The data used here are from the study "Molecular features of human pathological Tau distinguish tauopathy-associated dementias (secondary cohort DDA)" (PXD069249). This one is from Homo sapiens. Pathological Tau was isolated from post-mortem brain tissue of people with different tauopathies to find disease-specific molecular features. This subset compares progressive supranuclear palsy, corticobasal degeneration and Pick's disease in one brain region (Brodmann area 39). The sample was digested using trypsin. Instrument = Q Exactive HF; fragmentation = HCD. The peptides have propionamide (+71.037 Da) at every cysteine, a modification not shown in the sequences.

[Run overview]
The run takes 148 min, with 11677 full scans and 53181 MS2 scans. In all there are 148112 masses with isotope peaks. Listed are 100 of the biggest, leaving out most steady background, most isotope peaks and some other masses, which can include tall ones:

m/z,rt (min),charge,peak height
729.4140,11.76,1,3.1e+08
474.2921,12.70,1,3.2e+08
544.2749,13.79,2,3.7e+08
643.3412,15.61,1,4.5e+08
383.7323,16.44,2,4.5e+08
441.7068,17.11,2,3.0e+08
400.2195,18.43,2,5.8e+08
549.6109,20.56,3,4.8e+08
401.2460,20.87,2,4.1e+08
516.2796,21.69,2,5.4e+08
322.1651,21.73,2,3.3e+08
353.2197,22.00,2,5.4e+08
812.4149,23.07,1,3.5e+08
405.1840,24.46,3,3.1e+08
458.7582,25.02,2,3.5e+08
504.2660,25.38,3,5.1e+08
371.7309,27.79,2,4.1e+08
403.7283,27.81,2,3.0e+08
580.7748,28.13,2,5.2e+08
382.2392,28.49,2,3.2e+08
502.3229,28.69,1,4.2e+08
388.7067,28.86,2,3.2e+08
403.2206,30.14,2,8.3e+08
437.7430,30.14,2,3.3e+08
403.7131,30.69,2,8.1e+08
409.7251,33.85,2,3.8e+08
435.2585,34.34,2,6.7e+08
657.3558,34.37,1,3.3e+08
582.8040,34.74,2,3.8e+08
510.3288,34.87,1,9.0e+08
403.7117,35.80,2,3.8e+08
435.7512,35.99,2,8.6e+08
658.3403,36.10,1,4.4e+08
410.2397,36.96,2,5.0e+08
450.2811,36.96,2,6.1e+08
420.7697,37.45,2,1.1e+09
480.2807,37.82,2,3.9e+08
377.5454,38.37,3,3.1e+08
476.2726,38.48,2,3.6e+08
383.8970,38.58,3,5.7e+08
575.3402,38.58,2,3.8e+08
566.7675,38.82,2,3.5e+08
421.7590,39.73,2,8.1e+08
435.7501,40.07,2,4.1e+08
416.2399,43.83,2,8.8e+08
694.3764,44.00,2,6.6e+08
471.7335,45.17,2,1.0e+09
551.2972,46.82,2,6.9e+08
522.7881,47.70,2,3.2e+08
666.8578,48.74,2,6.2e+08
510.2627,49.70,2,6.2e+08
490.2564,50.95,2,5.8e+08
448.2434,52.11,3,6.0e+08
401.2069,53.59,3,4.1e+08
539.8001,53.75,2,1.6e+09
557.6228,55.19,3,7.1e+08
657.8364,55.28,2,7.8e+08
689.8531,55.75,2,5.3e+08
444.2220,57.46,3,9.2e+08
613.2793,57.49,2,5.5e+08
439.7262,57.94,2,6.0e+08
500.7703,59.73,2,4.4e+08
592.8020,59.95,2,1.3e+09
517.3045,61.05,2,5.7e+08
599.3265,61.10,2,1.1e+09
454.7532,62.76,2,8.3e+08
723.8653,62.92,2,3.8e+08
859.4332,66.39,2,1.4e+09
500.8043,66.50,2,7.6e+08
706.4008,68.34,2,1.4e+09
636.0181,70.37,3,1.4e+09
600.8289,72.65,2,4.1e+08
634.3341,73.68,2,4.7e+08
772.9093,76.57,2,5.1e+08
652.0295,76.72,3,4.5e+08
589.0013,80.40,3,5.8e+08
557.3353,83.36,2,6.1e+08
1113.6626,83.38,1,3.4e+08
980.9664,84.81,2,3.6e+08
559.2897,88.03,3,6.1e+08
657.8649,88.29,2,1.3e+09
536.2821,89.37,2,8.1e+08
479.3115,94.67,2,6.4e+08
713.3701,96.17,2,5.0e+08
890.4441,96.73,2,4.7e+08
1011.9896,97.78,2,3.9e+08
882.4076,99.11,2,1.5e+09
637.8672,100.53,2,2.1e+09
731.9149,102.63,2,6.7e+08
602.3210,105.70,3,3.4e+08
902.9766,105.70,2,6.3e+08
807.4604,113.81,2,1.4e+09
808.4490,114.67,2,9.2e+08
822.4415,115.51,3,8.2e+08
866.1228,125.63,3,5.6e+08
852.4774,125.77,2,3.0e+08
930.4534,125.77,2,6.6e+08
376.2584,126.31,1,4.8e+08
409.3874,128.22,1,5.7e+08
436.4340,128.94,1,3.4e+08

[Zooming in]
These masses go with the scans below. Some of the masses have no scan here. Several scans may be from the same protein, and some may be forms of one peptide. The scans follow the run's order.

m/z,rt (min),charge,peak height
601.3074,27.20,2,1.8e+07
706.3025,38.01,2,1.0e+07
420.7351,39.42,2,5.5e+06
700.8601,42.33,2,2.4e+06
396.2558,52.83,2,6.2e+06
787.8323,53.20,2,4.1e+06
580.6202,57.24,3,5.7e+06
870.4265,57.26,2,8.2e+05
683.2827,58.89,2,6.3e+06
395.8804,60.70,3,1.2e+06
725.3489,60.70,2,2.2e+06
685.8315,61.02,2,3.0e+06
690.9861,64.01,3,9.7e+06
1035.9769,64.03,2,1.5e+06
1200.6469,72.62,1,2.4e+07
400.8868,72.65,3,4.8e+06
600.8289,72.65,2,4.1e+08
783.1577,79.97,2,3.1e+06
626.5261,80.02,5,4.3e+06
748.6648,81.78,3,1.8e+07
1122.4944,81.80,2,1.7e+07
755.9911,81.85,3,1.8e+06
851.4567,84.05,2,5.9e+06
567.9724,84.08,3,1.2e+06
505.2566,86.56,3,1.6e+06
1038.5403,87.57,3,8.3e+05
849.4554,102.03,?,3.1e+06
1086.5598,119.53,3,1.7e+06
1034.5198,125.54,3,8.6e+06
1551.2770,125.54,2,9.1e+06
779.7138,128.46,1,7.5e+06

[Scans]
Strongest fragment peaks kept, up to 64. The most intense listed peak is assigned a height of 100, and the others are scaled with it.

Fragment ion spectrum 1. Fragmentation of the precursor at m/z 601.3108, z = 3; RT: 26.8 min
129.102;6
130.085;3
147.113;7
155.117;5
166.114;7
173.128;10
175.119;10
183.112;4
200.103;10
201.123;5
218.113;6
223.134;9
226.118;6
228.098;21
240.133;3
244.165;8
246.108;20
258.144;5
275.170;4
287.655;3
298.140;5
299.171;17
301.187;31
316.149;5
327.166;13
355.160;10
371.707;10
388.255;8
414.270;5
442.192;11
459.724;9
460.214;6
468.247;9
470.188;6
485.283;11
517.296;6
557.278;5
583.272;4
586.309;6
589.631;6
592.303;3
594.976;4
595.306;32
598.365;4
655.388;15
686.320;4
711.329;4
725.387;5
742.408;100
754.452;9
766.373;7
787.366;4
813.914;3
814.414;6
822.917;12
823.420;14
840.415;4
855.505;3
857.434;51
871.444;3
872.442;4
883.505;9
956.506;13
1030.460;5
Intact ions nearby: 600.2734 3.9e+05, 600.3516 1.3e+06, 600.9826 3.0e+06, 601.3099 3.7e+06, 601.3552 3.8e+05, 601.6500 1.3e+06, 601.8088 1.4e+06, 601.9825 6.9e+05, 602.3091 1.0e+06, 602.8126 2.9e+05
Proposed sequence: RLSQIGVENTEENRR via the M+1 peak
Probability: 90%
Protein: Fructose-bisphosphate aldolase C (ALDOC, P09972)
Fragment annotation: 166.114 -> y2++, 175.119 -> y1, 223.134 -> y3++, 287.655 -> y4++, 299.171 -> internal-QIG, 459.724 -> y7++, 485.283 -> b4, 557.278 -> y4-NH3, 594.976 -> prec-H2O+++, 595.306 -> prec-NH3+++, 598.365 -> b5, 655.388 -> b6, 686.320 -> y5-NH3, 754.452 -> b7, 766.373 -> y13++, 787.366 -> y6-NH3, 813.914 -> b14++, 814.414 -> y14-NH3++, 822.917 -> y14++, 823.420 -> y14++ 13C, 855.505 -> a8, 883.505 -> b8, 1030.460 -> y8-NH3

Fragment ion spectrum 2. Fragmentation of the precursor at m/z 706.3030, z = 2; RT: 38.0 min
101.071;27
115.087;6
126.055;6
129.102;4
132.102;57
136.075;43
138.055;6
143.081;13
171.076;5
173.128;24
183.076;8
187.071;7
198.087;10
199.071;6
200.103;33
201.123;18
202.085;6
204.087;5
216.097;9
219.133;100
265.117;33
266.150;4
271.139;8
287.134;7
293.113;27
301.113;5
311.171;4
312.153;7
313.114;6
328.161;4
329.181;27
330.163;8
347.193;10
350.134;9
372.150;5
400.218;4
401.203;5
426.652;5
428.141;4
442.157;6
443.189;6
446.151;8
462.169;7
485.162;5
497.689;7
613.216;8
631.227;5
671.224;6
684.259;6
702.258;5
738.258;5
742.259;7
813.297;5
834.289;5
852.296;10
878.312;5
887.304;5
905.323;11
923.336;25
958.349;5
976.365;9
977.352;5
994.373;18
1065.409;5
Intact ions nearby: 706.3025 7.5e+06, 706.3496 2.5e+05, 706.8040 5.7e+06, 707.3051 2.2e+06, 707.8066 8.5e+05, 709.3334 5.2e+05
Proposed sequence: YEGSGEDGGAAAQSL
Probability: 99%
Protein: Fructose-bisphosphate aldolase C (ALDOC, P09972)
Fragment annotation: 101.071 -> Q immonium, 115.087 -> internal-AA-CO, 132.102 -> y1, 136.075 -> Y immonium, 143.081 -> internal-AA, 187.071 -> internal-EG, 198.087 -> internal-QS-H2O, 200.103 -> internal-AQ, 201.123 -> y2-H2O, 216.097 -> internal-QS, 219.133 -> y2, 265.117 -> a2, 271.139 -> internal-AAQ, 287.134 -> internal-AQS, 293.113 -> b2, 301.113 -> internal-DGGA, 329.181 -> y3-H2O, 330.163 -> y3-NH3, 347.193 -> y3, 350.134 -> b3, 400.218 -> y4-H2O, 401.203 -> y4-NH3, 738.258 -> b7, 834.289 -> b9-H2O, 852.296 -> b9, 905.323 -> b10-H2O, 923.336 -> b10, 976.365 -> b11-H2O, 994.373 -> b11, 1065.409 -> b12

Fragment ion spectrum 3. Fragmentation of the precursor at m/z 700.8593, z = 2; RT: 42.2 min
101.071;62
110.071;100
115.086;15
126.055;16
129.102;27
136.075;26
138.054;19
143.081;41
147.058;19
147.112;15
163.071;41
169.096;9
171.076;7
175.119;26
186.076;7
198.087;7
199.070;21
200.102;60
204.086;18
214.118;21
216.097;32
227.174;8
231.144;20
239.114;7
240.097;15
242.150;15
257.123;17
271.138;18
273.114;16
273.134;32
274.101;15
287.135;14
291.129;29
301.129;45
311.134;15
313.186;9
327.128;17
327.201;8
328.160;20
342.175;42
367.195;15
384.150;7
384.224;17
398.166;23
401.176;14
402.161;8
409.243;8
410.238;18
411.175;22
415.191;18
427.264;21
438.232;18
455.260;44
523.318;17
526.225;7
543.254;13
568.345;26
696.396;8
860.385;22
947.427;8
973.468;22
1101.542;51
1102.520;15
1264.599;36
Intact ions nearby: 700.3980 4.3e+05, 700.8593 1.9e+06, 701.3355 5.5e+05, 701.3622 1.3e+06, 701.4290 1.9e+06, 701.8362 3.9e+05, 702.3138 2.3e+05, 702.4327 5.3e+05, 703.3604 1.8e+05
Proposed sequence: AAAQLLQSQAQQSG
Probability: 99%
Protein: Septin-11 (SEPTIN11, Q9NVA2)
Fragment annotation: 101.071 -> Q immonium, 115.086 -> a2, 143.081 -> b2, 163.071 -> y2, 214.118 -> b3, 271.138 -> internal-AAQ, 273.114 -> y3-H2O, 274.101 -> y3-NH3, 287.135 -> internal-SQA, 291.129 -> y3, 313.186 -> internal-AQL, 328.160 -> internal-QAQ, 342.175 -> b4, 384.224 -> internal-AAQL, 401.176 -> y4-H2O, 402.161 -> y4-NH3, 415.191 -> internal-QSQA, 427.264 -> a5, 438.232 -> b5-NH3, 455.260 -> b5, 568.345 -> b6, 696.396 -> b7

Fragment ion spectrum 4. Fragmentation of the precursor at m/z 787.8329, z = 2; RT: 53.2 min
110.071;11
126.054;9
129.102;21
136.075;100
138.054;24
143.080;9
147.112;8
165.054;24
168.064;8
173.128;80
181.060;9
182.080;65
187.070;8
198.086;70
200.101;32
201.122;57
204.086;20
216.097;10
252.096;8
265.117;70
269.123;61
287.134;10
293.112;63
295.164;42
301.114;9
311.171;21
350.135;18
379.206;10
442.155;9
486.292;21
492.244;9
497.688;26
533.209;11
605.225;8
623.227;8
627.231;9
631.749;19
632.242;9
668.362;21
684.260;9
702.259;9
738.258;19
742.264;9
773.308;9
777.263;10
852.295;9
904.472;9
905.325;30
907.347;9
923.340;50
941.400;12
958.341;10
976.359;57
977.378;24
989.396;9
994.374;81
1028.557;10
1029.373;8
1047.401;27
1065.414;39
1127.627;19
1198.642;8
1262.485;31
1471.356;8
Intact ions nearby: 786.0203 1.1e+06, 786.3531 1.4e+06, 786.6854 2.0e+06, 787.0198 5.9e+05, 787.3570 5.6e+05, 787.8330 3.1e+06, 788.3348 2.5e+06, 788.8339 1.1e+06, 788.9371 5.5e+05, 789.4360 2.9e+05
Compared with scan 2, the neutral mass is about 163.06 Da heavier. Recurring here: scan 2's b2, b3, b7, b9, b10, b11 and b12. Moved by the same mass: that scan's y1 to 295.164 (y2 here).
Proposed sequence: YEGSGEDGGAAAQSLY
Probability: 99%
Protein: Fructose-bisphosphate aldolase C (ALDOC, P09972)
Fragment annotation: 136.075 -> Y immonium, 143.080 -> internal-AA, 173.128 -> internal-SL-CO, 182.080 -> y1, 187.070 -> internal-EG, 198.086 -> internal-QS-H2O, 200.101 -> internal-AQ, 201.122 -> internal-SL, 216.097 -> internal-QS, 265.117 -> a2, 269.123 -> internal-AQS-H2O, 287.134 -> internal-AQS, 293.112 -> b2, 295.164 -> y2, 301.114 -> internal-DGGA, 350.135 -> b3, 492.244 -> y4-H2O, 605.225 -> b6-H2O, 623.227 -> b6, 738.258 -> b7, 777.263 -> b8-H2O, 852.295 -> b9, 905.325 -> b10-H2O, 923.340 -> b10, 976.359 -> b11-H2O, 994.374 -> b11, 1047.401 -> b12-H2O, 1065.414 -> b12, 1262.485 -> b14-H2O

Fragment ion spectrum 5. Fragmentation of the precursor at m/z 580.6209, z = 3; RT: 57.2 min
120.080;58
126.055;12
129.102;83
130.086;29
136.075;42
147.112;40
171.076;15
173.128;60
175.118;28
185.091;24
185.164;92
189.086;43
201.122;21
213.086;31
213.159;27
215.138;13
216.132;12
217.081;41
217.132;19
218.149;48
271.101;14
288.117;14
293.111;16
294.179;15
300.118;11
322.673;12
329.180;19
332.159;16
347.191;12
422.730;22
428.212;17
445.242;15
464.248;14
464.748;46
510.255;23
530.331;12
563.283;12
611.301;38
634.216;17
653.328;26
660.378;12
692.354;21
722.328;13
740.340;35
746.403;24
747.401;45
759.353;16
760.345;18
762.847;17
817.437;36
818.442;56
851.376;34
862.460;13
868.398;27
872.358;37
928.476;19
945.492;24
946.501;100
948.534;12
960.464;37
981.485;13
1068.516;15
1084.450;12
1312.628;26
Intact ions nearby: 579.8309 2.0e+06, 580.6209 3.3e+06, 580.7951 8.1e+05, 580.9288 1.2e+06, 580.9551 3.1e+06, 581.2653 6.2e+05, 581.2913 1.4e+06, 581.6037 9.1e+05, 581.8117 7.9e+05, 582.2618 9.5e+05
Proposed sequence: PDSKPFSLQETYEAK
Probability: 99%
Protein: Septin-11 (SEPTIN11, Q9NVA2) (or a close relative)
Fragment annotation: 120.080 -> F immonium, 129.102 -> y1-H2O, 130.086 -> y1-NH3, 136.075 -> Y immonium, 147.112 -> y1, 185.091 -> a2, 201.122 -> y2-NH3, 213.086 -> b2, 218.149 -> y2, 300.118 -> b3, 329.180 -> y3-H2O, 332.159 -> internal-PFS, 347.191 -> y3, 428.212 -> b4, 445.242 -> internal-PFSL, 510.255 -> y4, 611.301 -> y5, 722.328 -> y6-H2O, 740.340 -> y6, 851.376 -> y7-NH3, 868.398 -> y7, 981.485 -> y8, 1068.516 -> y9, 1312.628 -> y11

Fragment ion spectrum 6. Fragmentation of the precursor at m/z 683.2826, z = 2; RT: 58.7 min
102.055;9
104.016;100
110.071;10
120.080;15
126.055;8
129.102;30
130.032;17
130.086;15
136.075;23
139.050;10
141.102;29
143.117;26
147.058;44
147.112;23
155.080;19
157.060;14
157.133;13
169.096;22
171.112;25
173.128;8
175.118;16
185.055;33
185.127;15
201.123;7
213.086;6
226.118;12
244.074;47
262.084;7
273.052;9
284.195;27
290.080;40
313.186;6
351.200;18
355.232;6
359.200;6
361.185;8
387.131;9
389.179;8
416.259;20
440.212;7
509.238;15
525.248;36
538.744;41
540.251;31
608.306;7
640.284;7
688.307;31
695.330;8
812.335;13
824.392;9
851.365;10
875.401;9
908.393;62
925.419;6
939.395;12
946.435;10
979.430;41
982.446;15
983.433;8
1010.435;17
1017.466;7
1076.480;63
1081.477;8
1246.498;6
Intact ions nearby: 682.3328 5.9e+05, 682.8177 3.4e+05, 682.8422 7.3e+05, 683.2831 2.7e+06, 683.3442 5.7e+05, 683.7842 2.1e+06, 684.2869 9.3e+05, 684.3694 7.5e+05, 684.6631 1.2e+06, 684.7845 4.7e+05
Proposed sequence: CDPAGYYCGFK
Probability: 99%
Protein: Proteasome subunit alpha type-6 (PSMA6, P60900)
Fragment annotation: 120.080 -> F immonium, 129.102 -> y1-H2O, 130.086 -> y1-NH3, 136.075 -> Y immonium, 147.058 -> a1, 147.112 -> y1, 226.118 -> internal-PAG, 262.084 -> a2, 290.080 -> b2, 351.200 -> y3, 387.131 -> b3, 389.179 -> internal-PAGY, 525.248 -> y4, 538.744 -> y9++, 688.307 -> y5, 851.365 -> y6, 908.393 -> y7, 979.430 -> y8, 1076.480 -> y9
Further peaks fit a co-eluting peptide: GILAADESVGSM[Oxidation]AK (2+), giving 171.112 -> b2, 284.195 -> b3, 355.232 -> b4, 509.238 -> y5, 608.306 -> y6, 1010.435 -> y10, 1081.477 -> y11

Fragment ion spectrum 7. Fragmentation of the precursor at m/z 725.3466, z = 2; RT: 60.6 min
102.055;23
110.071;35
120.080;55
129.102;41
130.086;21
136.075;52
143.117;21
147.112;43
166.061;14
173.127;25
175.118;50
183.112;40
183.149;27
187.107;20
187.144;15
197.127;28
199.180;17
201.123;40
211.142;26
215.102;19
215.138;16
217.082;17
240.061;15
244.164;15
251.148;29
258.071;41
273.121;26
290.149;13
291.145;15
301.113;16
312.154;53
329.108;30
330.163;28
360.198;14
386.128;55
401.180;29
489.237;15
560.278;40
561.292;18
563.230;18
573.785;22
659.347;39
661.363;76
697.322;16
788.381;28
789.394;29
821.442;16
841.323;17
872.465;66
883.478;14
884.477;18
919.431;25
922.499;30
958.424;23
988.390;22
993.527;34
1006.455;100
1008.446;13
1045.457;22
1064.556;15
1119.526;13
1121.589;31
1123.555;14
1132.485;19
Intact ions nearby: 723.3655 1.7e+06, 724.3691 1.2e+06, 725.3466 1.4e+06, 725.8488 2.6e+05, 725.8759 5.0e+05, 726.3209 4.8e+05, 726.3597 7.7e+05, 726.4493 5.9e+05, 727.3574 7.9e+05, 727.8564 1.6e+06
Proposed sequence: [Formyl]-DNAGAATEEFIKR
Probability: 55%
Protein: Fructose-bisphosphate aldolase C (ALDOC, P09972), if the peptide is right
Fragment annotation: 102.055 -> E immonium, 120.080 -> F immonium, 175.118 -> y1, 240.061 -> b2-H2O, 258.071 -> b2, 301.113 -> a3, 329.108 -> b3, 386.128 -> b4, 561.292 -> y10++, 821.442 -> y6, 922.499 -> y7, 993.527 -> y8, 1064.556 -> y9, 1121.589 -> y10

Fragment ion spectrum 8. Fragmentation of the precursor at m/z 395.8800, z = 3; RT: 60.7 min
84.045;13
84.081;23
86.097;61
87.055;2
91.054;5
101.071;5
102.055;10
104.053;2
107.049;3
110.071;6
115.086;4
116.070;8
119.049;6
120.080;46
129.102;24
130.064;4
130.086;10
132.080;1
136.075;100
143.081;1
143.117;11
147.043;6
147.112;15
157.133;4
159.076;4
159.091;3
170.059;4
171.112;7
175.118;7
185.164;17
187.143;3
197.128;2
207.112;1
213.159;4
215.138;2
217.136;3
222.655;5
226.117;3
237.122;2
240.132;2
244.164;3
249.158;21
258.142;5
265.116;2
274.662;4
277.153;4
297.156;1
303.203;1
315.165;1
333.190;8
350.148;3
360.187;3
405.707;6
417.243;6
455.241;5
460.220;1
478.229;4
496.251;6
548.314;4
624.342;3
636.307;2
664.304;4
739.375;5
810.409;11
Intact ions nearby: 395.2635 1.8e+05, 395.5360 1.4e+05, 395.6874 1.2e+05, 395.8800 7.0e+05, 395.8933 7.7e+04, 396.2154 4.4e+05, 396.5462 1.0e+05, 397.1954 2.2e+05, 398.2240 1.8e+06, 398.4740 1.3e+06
Proposed sequence: YLVADKYWK
Probability: 99%
Protein: Lysosomal Pro-X carboxypeptidase (PRCP, P42785)
Fragment annotation: 84.081 -> K-NH3 immonium, 86.097 -> L/I immonium, 129.102 -> y1-H2O, 130.086 -> y1-NH3, 136.075 -> Y immonium, 143.117 -> internal-VA-CO, 147.112 -> y1, 159.091 -> W immonium, 171.112 -> internal-VA, 185.164 -> internal-LV-CO, 213.159 -> internal-LV, 249.158 -> a2, 277.153 -> b2, 315.165 -> internal-ADK, 333.190 -> y2, 350.148 -> internal-YW, 405.707 -> y6++, 455.241 -> y7++, 478.229 -> internal-ADKY, 496.251 -> y3, 624.342 -> y4, 739.375 -> y5, 810.409 -> y6

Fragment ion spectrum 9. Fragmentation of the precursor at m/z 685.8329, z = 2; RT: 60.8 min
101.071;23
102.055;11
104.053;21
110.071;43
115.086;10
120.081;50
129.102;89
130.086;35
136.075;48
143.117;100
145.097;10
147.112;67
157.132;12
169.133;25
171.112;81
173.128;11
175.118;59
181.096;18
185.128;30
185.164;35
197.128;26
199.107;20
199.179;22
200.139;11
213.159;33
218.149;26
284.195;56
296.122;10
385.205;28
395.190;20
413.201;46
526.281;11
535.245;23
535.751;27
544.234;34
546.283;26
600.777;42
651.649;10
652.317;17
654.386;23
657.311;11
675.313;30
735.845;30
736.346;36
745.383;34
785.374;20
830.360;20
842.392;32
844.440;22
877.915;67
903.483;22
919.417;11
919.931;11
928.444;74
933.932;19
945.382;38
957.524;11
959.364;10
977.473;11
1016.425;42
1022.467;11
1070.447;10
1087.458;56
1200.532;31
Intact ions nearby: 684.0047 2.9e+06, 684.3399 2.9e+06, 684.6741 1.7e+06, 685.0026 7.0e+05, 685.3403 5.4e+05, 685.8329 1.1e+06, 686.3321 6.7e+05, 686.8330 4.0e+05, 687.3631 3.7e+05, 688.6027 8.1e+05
Proposed sequence: GILAADESVGSMAK with a sodium ion in place of a proton (+21.982 Da); the site is not settled
Probability: 90%
Protein: Fructose-bisphosphate aldolase C (ALDOC, P09972)
Fragment annotation: 104.053 -> M immonium, 129.102 -> y1-H2O, 130.086 -> y1-NH3, 143.117 -> a2, 147.112 -> y1, 171.112 -> b2, 200.139 -> y2-H2O, 218.149 -> y2, 284.195 -> b3, 544.234 -> y11++, 600.777 -> y12++, 657.311 -> y13++, 830.360 -> y8, 945.382 -> y9, 1016.425 -> y10, 1022.467 -> b11, 1070.447 -> y11-NH3, 1087.458 -> y11, 1200.532 -> y12

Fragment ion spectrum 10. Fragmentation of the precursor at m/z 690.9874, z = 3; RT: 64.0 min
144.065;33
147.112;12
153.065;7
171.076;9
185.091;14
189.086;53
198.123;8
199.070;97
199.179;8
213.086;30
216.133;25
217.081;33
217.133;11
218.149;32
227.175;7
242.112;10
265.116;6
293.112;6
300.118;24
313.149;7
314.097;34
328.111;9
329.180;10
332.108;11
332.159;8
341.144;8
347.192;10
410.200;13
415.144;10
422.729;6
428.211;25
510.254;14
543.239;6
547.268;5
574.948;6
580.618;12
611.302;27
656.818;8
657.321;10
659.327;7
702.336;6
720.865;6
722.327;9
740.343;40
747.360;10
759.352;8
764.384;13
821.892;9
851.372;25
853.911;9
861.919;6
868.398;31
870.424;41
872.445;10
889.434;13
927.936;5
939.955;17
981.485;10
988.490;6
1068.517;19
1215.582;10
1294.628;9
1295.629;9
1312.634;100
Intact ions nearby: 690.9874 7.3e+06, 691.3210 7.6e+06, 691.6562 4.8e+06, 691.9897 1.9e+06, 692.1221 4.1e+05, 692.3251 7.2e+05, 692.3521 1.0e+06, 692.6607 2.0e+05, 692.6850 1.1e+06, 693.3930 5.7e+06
Against scan 5, the neutral mass is about 331.10 Da heavier. Shared peaks include scan 5's y3, y4, y5, y6, y7, y8, y9 and y11.
Proposed sequence: DTDPDSKPFSLQETYEAK
Probability: 99%
Protein: Septin-11 (SEPTIN11, Q9NVA2) (or a close relative)
Fragment annotation: 147.112 -> y1, 185.091 -> internal-DP-CO, 189.086 -> a2, 198.123 -> internal-SK-H2O, 199.070 -> b2-H2O, 213.086 -> internal-DP, 216.133 -> internal-SK, 217.081 -> b2, 218.149 -> y2, 265.116 -> internal-TY, 293.112 -> internal-YE, 300.118 -> internal-PDS, 314.097 -> b3-H2O, 328.111 -> internal-DPD, 329.180 -> y3-H2O, 332.108 -> b3, 332.159 -> internal-PFS, 347.192 -> y3, 415.144 -> internal-DPDS, 428.211 -> internal-PDSK, 510.254 -> y4, 580.618 -> y15+++, 611.302 -> y5, 656.818 -> y11++, 657.321 -> y11++ 13C, 720.865 -> y12++, 722.327 -> y6-H2O, 740.343 -> y6, 764.384 -> y13++, 821.892 -> y14++, 851.372 -> y7-NH3, 868.398 -> y7, 870.424 -> y15++, 927.936 -> y16++, 981.485 -> y8, 1068.517 -> y9, 1215.582 -> y10, 1294.628 -> y11-H2O, 1295.629 -> y11-H2O 13C, 1312.634 -> y11

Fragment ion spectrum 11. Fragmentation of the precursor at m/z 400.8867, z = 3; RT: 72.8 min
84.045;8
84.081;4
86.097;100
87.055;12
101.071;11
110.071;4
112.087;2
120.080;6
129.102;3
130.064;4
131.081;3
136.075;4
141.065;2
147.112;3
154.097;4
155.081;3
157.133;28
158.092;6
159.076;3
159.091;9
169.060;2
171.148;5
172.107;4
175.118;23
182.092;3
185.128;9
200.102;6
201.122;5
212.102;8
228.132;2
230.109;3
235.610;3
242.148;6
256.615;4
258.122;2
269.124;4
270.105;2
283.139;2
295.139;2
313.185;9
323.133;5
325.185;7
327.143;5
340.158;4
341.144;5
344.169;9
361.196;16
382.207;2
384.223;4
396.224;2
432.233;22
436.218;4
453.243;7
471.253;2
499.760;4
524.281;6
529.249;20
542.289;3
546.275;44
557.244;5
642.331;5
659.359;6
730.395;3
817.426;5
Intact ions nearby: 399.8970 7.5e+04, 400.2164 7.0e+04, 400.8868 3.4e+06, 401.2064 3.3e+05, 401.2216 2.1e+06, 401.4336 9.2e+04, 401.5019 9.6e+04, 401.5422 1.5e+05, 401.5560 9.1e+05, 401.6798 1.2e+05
Proposed sequence: ALQASALNAWR
Probability: 99%
Protein: Fructose-bisphosphate aldolase C (ALDOC, P09972)
Fragment annotation: 84.045 -> Q-NH3 immonium, 86.097 -> L/I immonium, 87.055 -> N immonium, 101.071 -> Q immonium, 112.087 -> R-NH3 immonium, 131.081 -> internal-AS-CO, 141.065 -> internal-AS-H2O, 157.133 -> a2, 158.092 -> y1-NH3, 159.076 -> internal-AS, 159.091 -> W immonium, 172.107 -> internal-QA-CO, 175.118 -> y1, 185.128 -> b2, 200.102 -> internal-QA, 228.132 -> internal-LN, 242.148 -> internal-LQ, 258.122 -> internal-AW, 313.185 -> b3, 344.169 -> y2-NH3, 361.196 -> y2, 384.223 -> b4, 432.233 -> y3, 436.218 -> y8-NH3++, 453.243 -> b5-H2O, 471.253 -> b5, 499.760 -> y9-H2O++, 524.281 -> b6-H2O, 529.249 -> y4-NH3, 542.289 -> b6, 546.275 -> y4, 642.331 -> y5-NH3, 659.359 -> y5, 730.395 -> y6, 817.426 -> y7

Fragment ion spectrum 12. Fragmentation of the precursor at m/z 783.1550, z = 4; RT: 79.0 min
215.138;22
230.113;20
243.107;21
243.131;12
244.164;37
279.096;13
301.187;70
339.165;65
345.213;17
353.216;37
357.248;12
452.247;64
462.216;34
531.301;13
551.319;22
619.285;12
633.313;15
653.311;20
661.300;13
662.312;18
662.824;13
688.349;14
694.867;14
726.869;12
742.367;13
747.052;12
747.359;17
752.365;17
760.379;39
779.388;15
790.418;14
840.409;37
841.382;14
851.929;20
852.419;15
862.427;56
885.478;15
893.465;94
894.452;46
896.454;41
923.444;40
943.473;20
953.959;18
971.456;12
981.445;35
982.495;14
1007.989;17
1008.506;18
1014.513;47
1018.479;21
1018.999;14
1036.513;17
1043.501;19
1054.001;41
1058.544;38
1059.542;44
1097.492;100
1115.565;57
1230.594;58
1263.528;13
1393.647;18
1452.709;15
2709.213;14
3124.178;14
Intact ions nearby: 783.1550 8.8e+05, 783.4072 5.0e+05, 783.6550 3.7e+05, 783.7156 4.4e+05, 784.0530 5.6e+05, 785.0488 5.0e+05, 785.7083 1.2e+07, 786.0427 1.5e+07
Proposed sequence: ALSDHHVYLEGTLLKPN[Deamidated]M[Oxidation]VTPGHACPIK
Probability: 50%
Also possible: ALSDHHVYLEGTLLKPNM[Oxidation]VTPGHACPIK via the M+1 peak, 40%
A deamidated peptide is hard to tell from a heavier isotope of the unmodified one.
Protein: Fructose-bisphosphate aldolase C (ALDOC, P09972)
Fragment annotation (top candidate): 244.164 -> a3, 357.248 -> y3, 462.216 -> b8++, 531.301 -> y4, 653.311 -> b12-H2O++, 661.300 -> b6, 662.312 -> b12++, 742.367 -> b7-H2O, 760.379 -> b7, 779.388 -> y7-NH3, 893.465 -> y8, 923.444 -> b8, 982.495 -> y26+++, 1018.999 -> b18++, 1036.513 -> b9, 1059.542 -> b19-H2O++, 1452.709 -> y13

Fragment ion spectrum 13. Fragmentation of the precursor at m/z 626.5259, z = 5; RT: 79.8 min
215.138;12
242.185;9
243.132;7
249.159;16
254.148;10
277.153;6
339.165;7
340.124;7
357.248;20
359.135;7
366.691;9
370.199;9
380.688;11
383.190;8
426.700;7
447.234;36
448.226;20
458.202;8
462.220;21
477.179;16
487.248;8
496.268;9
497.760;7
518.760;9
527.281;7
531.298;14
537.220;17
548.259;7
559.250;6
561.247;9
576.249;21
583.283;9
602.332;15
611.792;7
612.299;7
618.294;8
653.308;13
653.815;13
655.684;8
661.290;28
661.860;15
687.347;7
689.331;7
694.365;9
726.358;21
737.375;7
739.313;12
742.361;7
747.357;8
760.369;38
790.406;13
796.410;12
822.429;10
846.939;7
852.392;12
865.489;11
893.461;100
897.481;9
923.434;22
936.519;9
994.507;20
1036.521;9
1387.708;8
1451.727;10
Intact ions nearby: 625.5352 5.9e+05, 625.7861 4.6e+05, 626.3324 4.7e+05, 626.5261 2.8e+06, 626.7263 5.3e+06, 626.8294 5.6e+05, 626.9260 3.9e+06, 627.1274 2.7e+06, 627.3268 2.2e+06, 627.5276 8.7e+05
Proposed sequence: ALSDHHVYLEGTLLKPNM[Oxidation]VTPGHACPIK
Probability: 99%
Protein: Fructose-bisphosphate aldolase C (ALDOC, P09972)
Fragment annotation: 215.138 -> internal-TL, 242.185 -> y2-H2O, 243.132 -> internal-LE, 249.159 -> internal-YL-CO, 254.148 -> b3-H2O, 277.153 -> internal-YL, 340.124 -> internal-SDH, 357.248 -> y3, 359.135 -> internal-PNM[Oxidation], 370.199 -> y6++, 380.688 -> b7++, 447.234 -> y8++, 458.202 -> internal-PNM[Oxidation]V, 462.220 -> b8++, 477.179 -> internal-SDHH, 497.760 -> y9++, 518.760 -> b9++, 527.281 -> y14+++, 531.298 -> y4, 537.220 -> internal-PGHAC, 559.250 -> internal-PNM[Oxidation]VT, 583.283 -> b10++, 602.332 -> y5, 611.792 -> b11++, 612.299 -> y11-NH3++, 653.308 -> b12-H2O++, 653.815 -> b12-H2O++ 13C, 726.358 -> y13++, 742.361 -> b7-H2O, 760.369 -> b7, 790.406 -> y14++, 796.410 -> y7, 846.939 -> y15++, 893.461 -> y8, 923.434 -> b8, 994.507 -> y9, 1036.521 -> b9, 1387.708 -> y13-CH4SO, 1451.727 -> y13

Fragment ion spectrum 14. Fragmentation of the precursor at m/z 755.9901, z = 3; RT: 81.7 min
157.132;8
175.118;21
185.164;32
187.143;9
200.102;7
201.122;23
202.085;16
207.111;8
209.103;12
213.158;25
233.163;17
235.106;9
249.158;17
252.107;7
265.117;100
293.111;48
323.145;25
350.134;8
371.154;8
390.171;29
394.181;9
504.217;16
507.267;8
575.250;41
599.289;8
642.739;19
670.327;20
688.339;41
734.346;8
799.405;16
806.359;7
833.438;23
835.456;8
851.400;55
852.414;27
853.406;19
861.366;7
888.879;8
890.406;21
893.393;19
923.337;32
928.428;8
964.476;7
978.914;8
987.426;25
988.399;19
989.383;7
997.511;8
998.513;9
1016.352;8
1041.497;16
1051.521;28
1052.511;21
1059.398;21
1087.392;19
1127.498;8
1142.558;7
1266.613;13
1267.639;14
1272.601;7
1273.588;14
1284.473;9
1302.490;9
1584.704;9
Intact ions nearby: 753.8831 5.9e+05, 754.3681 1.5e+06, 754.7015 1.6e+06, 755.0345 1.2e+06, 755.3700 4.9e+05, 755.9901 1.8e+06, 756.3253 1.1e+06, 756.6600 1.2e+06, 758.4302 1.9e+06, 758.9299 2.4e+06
Proposed sequence: YEGSGEDGGAAAQSLYIANHAY + a sodium ion in place of a proton (+21.982 Da) (site open)
Probability: 90%
Protein: Fructose-bisphosphate aldolase C (ALDOC, P09972)
Fragment annotation: 200.102 -> internal-GAA, 235.106 -> y2-H2O, 265.117 -> a2, 293.111 -> b2, 323.145 -> internal-ANH, 350.134 -> b3, 390.171 -> y3, 394.181 -> internal-ANHA, 504.217 -> y4, 575.250 -> y5, 688.339 -> y6, 851.400 -> y7, 964.476 -> y8, 978.914 -> y20-NH3++, 987.426 -> y20++, 1016.352 -> b11, 1051.521 -> y9, 1059.398 -> a12, 1087.392 -> b12, 1284.473 -> b14-H2O, 1302.490 -> b14

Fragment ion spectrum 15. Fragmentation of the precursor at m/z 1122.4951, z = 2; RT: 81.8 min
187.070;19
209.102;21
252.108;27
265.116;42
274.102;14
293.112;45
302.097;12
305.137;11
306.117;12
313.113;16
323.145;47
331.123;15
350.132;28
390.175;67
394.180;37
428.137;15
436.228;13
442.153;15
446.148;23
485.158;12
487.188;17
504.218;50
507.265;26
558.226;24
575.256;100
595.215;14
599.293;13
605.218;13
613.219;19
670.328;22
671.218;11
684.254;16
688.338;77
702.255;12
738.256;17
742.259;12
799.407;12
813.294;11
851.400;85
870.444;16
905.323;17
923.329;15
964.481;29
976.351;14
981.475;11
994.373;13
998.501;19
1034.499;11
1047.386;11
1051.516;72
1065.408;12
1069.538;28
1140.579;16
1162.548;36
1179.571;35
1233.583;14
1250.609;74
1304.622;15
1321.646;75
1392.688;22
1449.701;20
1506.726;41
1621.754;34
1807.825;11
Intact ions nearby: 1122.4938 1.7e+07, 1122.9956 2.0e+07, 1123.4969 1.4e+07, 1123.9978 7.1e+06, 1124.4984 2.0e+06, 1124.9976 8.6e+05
Compared with scan 14, this peptide measures about 21.97 Da lighter. Recurring here: that scan's b3, y3, y4, y5, y6, y7, y8 and y9. Moved by the same mass: that scan's b11 to 994.373, b12 to 1065.408.
Proposed sequence: YEGSGEDGGAAAQSLYIANHAY
Probability: 99%
Protein: Fructose-bisphosphate aldolase C (ALDOC, P09972)
Fragment annotation: 187.070 -> internal-EG, 209.102 -> internal-HA, 252.108 -> internal-NH, 265.116 -> a2, 274.102 -> internal-EGS, 293.112 -> b2, 302.097 -> internal-GED, 323.145 -> internal-ANH, 331.123 -> internal-EGSG, 350.132 -> b3, 390.175 -> y3, 394.180 -> internal-ANHA, 436.228 -> internal-IANH, 487.188 -> y4-NH3, 504.218 -> y4, 558.226 -> y5-NH3, 575.256 -> y5, 605.218 -> b6-H2O, 688.338 -> y6, 738.256 -> b7, 851.400 -> y7, 905.323 -> b10-H2O, 923.329 -> b10, 964.481 -> y8, 976.351 -> b11-H2O, 994.373 -> b11, 1034.499 -> y9-NH3, 1047.386 -> b12-H2O, 1051.516 -> y9, 1065.408 -> b12, 1162.548 -> y10-NH3, 1179.571 -> y10, 1233.583 -> y11-NH3, 1250.609 -> y11, 1304.622 -> y12-NH3, 1321.646 -> y12, 1392.688 -> y13, 1449.701 -> y14, 1506.726 -> y15, 1621.754 -> y16, 1807.825 -> y18

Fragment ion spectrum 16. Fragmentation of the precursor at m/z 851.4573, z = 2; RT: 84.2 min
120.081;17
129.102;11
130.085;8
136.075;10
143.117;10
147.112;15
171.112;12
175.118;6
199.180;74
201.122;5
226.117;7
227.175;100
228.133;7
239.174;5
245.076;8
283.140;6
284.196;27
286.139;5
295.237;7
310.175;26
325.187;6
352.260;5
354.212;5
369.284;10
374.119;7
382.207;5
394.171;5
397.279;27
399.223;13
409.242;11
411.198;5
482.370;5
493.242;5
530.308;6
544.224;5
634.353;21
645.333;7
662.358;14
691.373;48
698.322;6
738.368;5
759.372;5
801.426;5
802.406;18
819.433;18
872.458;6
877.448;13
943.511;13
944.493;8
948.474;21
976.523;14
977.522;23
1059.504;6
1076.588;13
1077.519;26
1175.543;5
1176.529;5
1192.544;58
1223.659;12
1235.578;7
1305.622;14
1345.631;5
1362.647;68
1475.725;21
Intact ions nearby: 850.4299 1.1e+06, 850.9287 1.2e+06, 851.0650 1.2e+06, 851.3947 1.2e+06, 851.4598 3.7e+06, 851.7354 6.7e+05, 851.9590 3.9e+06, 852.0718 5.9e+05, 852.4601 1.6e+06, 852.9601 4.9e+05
Proposed sequence: ILIGIDEEQGPQVYK
Probability: 99%
Protein: Proteasome subunit alpha type-6 (PSMA6, P60900)
Fragment annotation: 129.102 -> y1-H2O, 130.085 -> y1-NH3, 136.075 -> Y immonium, 143.117 -> internal-IG-CO, 147.112 -> y1, 171.112 -> internal-IG, 199.180 -> a2, 226.117 -> internal-PQ, 227.175 -> b2, 228.133 -> internal-QV, 245.076 -> internal-DE, 283.140 -> internal-QGP, 284.196 -> internal-LIG, 286.139 -> internal-GID, 310.175 -> y2, 325.187 -> internal-PQV, 369.284 -> a4, 374.119 -> internal-DEE, 382.207 -> internal-GPQV, 397.279 -> b4, 399.223 -> internal-IGID, 409.242 -> y3, 411.198 -> internal-QGPQ, 634.353 -> y5, 691.373 -> y6, 738.368 -> y13++, 802.406 -> y7-NH3, 819.433 -> y7, 948.474 -> y8, 1059.504 -> y9-H2O, 1077.519 -> y9, 1192.544 -> y10, 1305.622 -> y11, 1345.631 -> y12-NH3, 1362.647 -> y12, 1475.725 -> y13

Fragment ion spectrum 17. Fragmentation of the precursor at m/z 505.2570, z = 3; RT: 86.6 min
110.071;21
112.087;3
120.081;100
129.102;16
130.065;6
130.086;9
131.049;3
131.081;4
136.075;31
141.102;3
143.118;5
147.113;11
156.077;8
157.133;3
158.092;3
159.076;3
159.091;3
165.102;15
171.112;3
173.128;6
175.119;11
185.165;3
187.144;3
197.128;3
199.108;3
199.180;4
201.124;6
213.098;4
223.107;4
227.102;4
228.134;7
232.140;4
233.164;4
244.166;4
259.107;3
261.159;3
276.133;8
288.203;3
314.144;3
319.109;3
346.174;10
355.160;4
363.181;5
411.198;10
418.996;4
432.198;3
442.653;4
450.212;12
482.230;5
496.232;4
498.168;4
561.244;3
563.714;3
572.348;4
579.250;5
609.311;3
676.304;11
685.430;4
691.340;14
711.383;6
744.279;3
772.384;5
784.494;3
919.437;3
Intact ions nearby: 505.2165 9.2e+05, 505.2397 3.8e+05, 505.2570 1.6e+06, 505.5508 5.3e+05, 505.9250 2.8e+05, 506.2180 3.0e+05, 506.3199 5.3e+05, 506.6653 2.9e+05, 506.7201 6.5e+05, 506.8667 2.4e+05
Proposed sequence: IHACLYFIAPTGH
Probability: 90%
Protein: Septin-11 (SEPTIN11, Q9NVA2)
Fragment annotation: 110.071 -> H immonium, 120.081 -> F immonium, 131.081 -> internal-TG-CO, 136.075 -> Y immonium, 156.077 -> y1, 159.076 -> internal-TG, 171.112 -> internal-PT-CO, 199.108 -> internal-PT, 213.098 -> y2, 233.164 -> internal-FI-CO, 261.159 -> internal-FI, 314.144 -> y3, 411.198 -> y4, 482.230 -> y5, 496.232 -> b4, 609.311 -> b5, 772.384 -> b6, 919.437 -> b7

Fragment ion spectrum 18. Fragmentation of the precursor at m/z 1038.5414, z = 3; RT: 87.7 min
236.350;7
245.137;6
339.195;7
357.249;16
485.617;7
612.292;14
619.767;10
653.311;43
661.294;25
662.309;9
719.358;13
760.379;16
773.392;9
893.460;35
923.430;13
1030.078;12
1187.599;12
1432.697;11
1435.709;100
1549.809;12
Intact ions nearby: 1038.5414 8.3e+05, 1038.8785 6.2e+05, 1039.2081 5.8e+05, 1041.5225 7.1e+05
Proposed sequence: ALSDHHVYLEGTLLKPNMVTPGHACPIK via the M+1 peak
Probability: 90%
Protein: Fructose-bisphosphate aldolase C (ALDOC, P09972)
Fragment annotation: 357.249 -> y3, 653.311 -> b12-H2O++, 661.294 -> b6, 662.309 -> b12++, 760.379 -> b7, 773.392 -> y14-H2O++, 893.460 -> y8, 923.430 -> b8, 1187.599 -> b22++, 1435.709 -> y13, 1549.809 -> b14

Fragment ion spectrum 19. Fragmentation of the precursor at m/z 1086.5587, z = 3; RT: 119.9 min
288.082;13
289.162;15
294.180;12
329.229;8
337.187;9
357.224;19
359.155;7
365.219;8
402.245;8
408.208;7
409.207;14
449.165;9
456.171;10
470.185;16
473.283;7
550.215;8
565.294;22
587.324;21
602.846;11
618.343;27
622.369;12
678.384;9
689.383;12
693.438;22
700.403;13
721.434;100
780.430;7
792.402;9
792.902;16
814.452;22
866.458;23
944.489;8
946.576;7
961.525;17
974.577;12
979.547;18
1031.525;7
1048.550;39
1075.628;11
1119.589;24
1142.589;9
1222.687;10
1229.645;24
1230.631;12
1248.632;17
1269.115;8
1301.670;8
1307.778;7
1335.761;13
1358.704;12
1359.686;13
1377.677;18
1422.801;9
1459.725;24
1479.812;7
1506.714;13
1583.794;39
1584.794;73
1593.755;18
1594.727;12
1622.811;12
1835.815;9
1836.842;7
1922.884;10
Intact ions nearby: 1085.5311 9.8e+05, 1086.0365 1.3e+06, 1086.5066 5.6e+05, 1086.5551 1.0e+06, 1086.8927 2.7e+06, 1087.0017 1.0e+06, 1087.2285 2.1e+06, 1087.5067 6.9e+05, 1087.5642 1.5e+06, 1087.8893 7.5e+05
Proposed sequence: RTVPPAVPGVTFLSGGQSEEEASFNLNAINR
Probability: 99%
Protein: Fructose-bisphosphate aldolase C (ALDOC, P09972)
Fragment annotation: 289.162 -> y2, 294.180 -> internal-VPP, 329.229 -> a3, 357.224 -> b3, 365.219 -> internal-VPPA, 402.245 -> y3, 473.283 -> y4, 587.324 -> y5, 602.846 -> b12-H2O++, 622.369 -> b6, 693.438 -> a7, 700.403 -> y6, 721.434 -> b7, 814.452 -> y7, 944.489 -> y8-NH3, 946.576 -> a10, 961.525 -> y8, 974.577 -> b10, 1031.525 -> y9-NH3, 1048.550 -> y9, 1075.628 -> b11, 1119.589 -> y10, 1222.687 -> b12, 1230.631 -> y11-H2O, 1248.632 -> y11, 1269.115 -> y24++, 1377.677 -> y12, 1422.801 -> b14, 1506.714 -> y13, 1593.755 -> y14, 1922.884 -> y18

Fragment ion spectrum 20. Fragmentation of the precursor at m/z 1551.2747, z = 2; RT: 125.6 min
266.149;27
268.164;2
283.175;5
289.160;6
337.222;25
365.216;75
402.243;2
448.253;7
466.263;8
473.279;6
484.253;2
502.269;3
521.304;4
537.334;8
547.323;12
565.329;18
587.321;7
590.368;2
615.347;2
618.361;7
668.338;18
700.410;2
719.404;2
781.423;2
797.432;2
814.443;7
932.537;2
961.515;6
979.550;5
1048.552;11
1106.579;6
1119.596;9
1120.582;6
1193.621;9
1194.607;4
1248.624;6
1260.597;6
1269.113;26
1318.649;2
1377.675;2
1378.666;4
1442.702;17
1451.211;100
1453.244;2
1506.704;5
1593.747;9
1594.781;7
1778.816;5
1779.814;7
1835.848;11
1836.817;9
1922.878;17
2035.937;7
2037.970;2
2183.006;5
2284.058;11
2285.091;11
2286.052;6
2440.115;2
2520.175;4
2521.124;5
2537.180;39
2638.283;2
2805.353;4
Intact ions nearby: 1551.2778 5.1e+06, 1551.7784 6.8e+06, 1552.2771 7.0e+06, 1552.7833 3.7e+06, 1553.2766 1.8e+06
Against scan 19, the neutral mass is about 156.12 Da lighter. Shared peaks include that scan's y9, y10, y11, y12, y13, y14, y18 and y24++.
Proposed sequence: TVPPAVPGVTFLSGGQSEEEASFNLNAINR
Probability: 99%
Protein: Fructose-bisphosphate aldolase C (ALDOC, P09972)
Fragment annotation: 266.149 -> internal-PPA, 268.164 -> internal-PAV, 289.160 -> y2, 365.216 -> internal-VPPA, 402.243 -> y3, 448.253 -> b5-H2O, 466.263 -> b5, 473.279 -> y4, 521.304 -> internal-PAVPGV, 537.334 -> a6, 547.323 -> b6-H2O, 565.329 -> b6, 587.321 -> y5, 615.347 -> internal-PGVTFL, 700.410 -> y6, 719.404 -> b8, 797.432 -> y7-NH3, 814.443 -> y7, 961.515 -> y8, 1048.552 -> y9, 1119.596 -> y10, 1248.624 -> y11, 1260.597 -> y24-NH3++, 1269.113 -> y24++, 1318.649 -> y25++, 1377.675 -> y12, 1442.702 -> y28-NH3++, 1451.211 -> y28++, 1506.704 -> y13, 1593.747 -> y14, 1778.816 -> y16, 1779.814 -> y16 13C, 1835.848 -> y17, 1922.878 -> y18, 2035.937 -> y19, 2183.006 -> y20, 2284.058 -> y21, 2440.115 -> y23, 2520.175 -> y24-NH3, 2537.180 -> y24

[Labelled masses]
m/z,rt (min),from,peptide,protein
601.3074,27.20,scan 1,RLSQIGVENTEENRR via the M+1 peak,ALDOC
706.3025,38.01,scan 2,YEGSGEDGGAAAQSL,ALDOC
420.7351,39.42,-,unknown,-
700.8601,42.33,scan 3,AAAQLLQSQAQQSG,SEPTIN11
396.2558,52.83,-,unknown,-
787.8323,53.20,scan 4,YEGSGEDGGAAAQSLY,ALDOC
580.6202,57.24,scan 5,PDSKPFSLQETYEAK,SEPTIN11 (or a close relative)
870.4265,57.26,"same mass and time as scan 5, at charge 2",PDSKPFSLQETYEAK,SEPTIN11 (or a close relative)
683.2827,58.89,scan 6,CDPAGYYCGFK,PSMA6
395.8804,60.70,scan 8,YLVADKYWK,PRCP
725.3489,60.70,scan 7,[Formyl]-DNAGAATEEFIKR (uncertain),"ALDOC, if the peptide is right"
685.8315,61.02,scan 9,"GILAADESVGSMAK plus a sodium ion in place of a proton (+21.982 Da), site not determined",ALDOC
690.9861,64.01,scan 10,DTDPDSKPFSLQETYEAK,SEPTIN11 (or a close relative)
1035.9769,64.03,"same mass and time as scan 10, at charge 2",DTDPDSKPFSLQETYEAK,SEPTIN11 (or a close relative)
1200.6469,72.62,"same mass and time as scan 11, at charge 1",ALQASALNAWR,ALDOC
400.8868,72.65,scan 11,ALQASALNAWR,ALDOC
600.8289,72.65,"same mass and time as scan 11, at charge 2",ALQASALNAWR,ALDOC
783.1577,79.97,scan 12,ALSDHHVYLEGTLLKPN[Deamidated]M[Oxidation]VTPGHACPIK (uncertain),ALDOC
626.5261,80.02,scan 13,ALSDHHVYLEGTLLKPNM[Oxidation]VTPGHACPIK,ALDOC
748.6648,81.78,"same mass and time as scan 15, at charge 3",YEGSGEDGGAAAQSLYIANHAY,ALDOC
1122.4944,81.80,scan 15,YEGSGEDGGAAAQSLYIANHAY,ALDOC
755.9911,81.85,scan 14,"YEGSGEDGGAAAQSLYIANHAY, carrying a sodium ion in place of a proton (+21.982 Da) at an undetermined site",ALDOC
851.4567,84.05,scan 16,ILIGIDEEQGPQVYK,PSMA6
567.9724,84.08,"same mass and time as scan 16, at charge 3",ILIGIDEEQGPQVYK,PSMA6
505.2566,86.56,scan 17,IHACLYFIAPTGH,SEPTIN11
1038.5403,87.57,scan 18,ALSDHHVYLEGTLLKPNMVTPGHACPIK via the M+1 peak,ALDOC
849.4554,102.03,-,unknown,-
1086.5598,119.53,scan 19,RTVPPAVPGVTFLSGGQSEEEASFNLNAINR,ALDOC
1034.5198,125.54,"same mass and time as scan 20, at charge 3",TVPPAVPGVTFLSGGQSEEEASFNLNAINR,ALDOC
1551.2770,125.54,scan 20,TVPPAVPGVTFLSGGQSEEEASFNLNAINR,ALDOC
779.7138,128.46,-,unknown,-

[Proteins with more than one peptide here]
- Scans 1, 2, 4, 9, 11, 12, 13, 14, 15, 18, 19 and 20: 9 peptides of Fructose-bisphosphate aldolase C (ALDOC, P09972). These scans cover residues 29-57, 216-243, 259-289, 305-315 and 343-364 of its 364 residues. Scan 7 may belong here too.
- Scans 3, 5, 10 and 17: 4 peptides of Septin-11 (SEPTIN11, Q9NVA2). These scans cover residues 147-159, 309-326 and 400-413 of its 429 residues. 2 of the peptides could also come from a close relative.
- Scans 6 and 16: 2 peptides of Proteasome subunit alpha type-6 (PSMA6, P60900). These scans cover residues 139-164 of its 246 residues.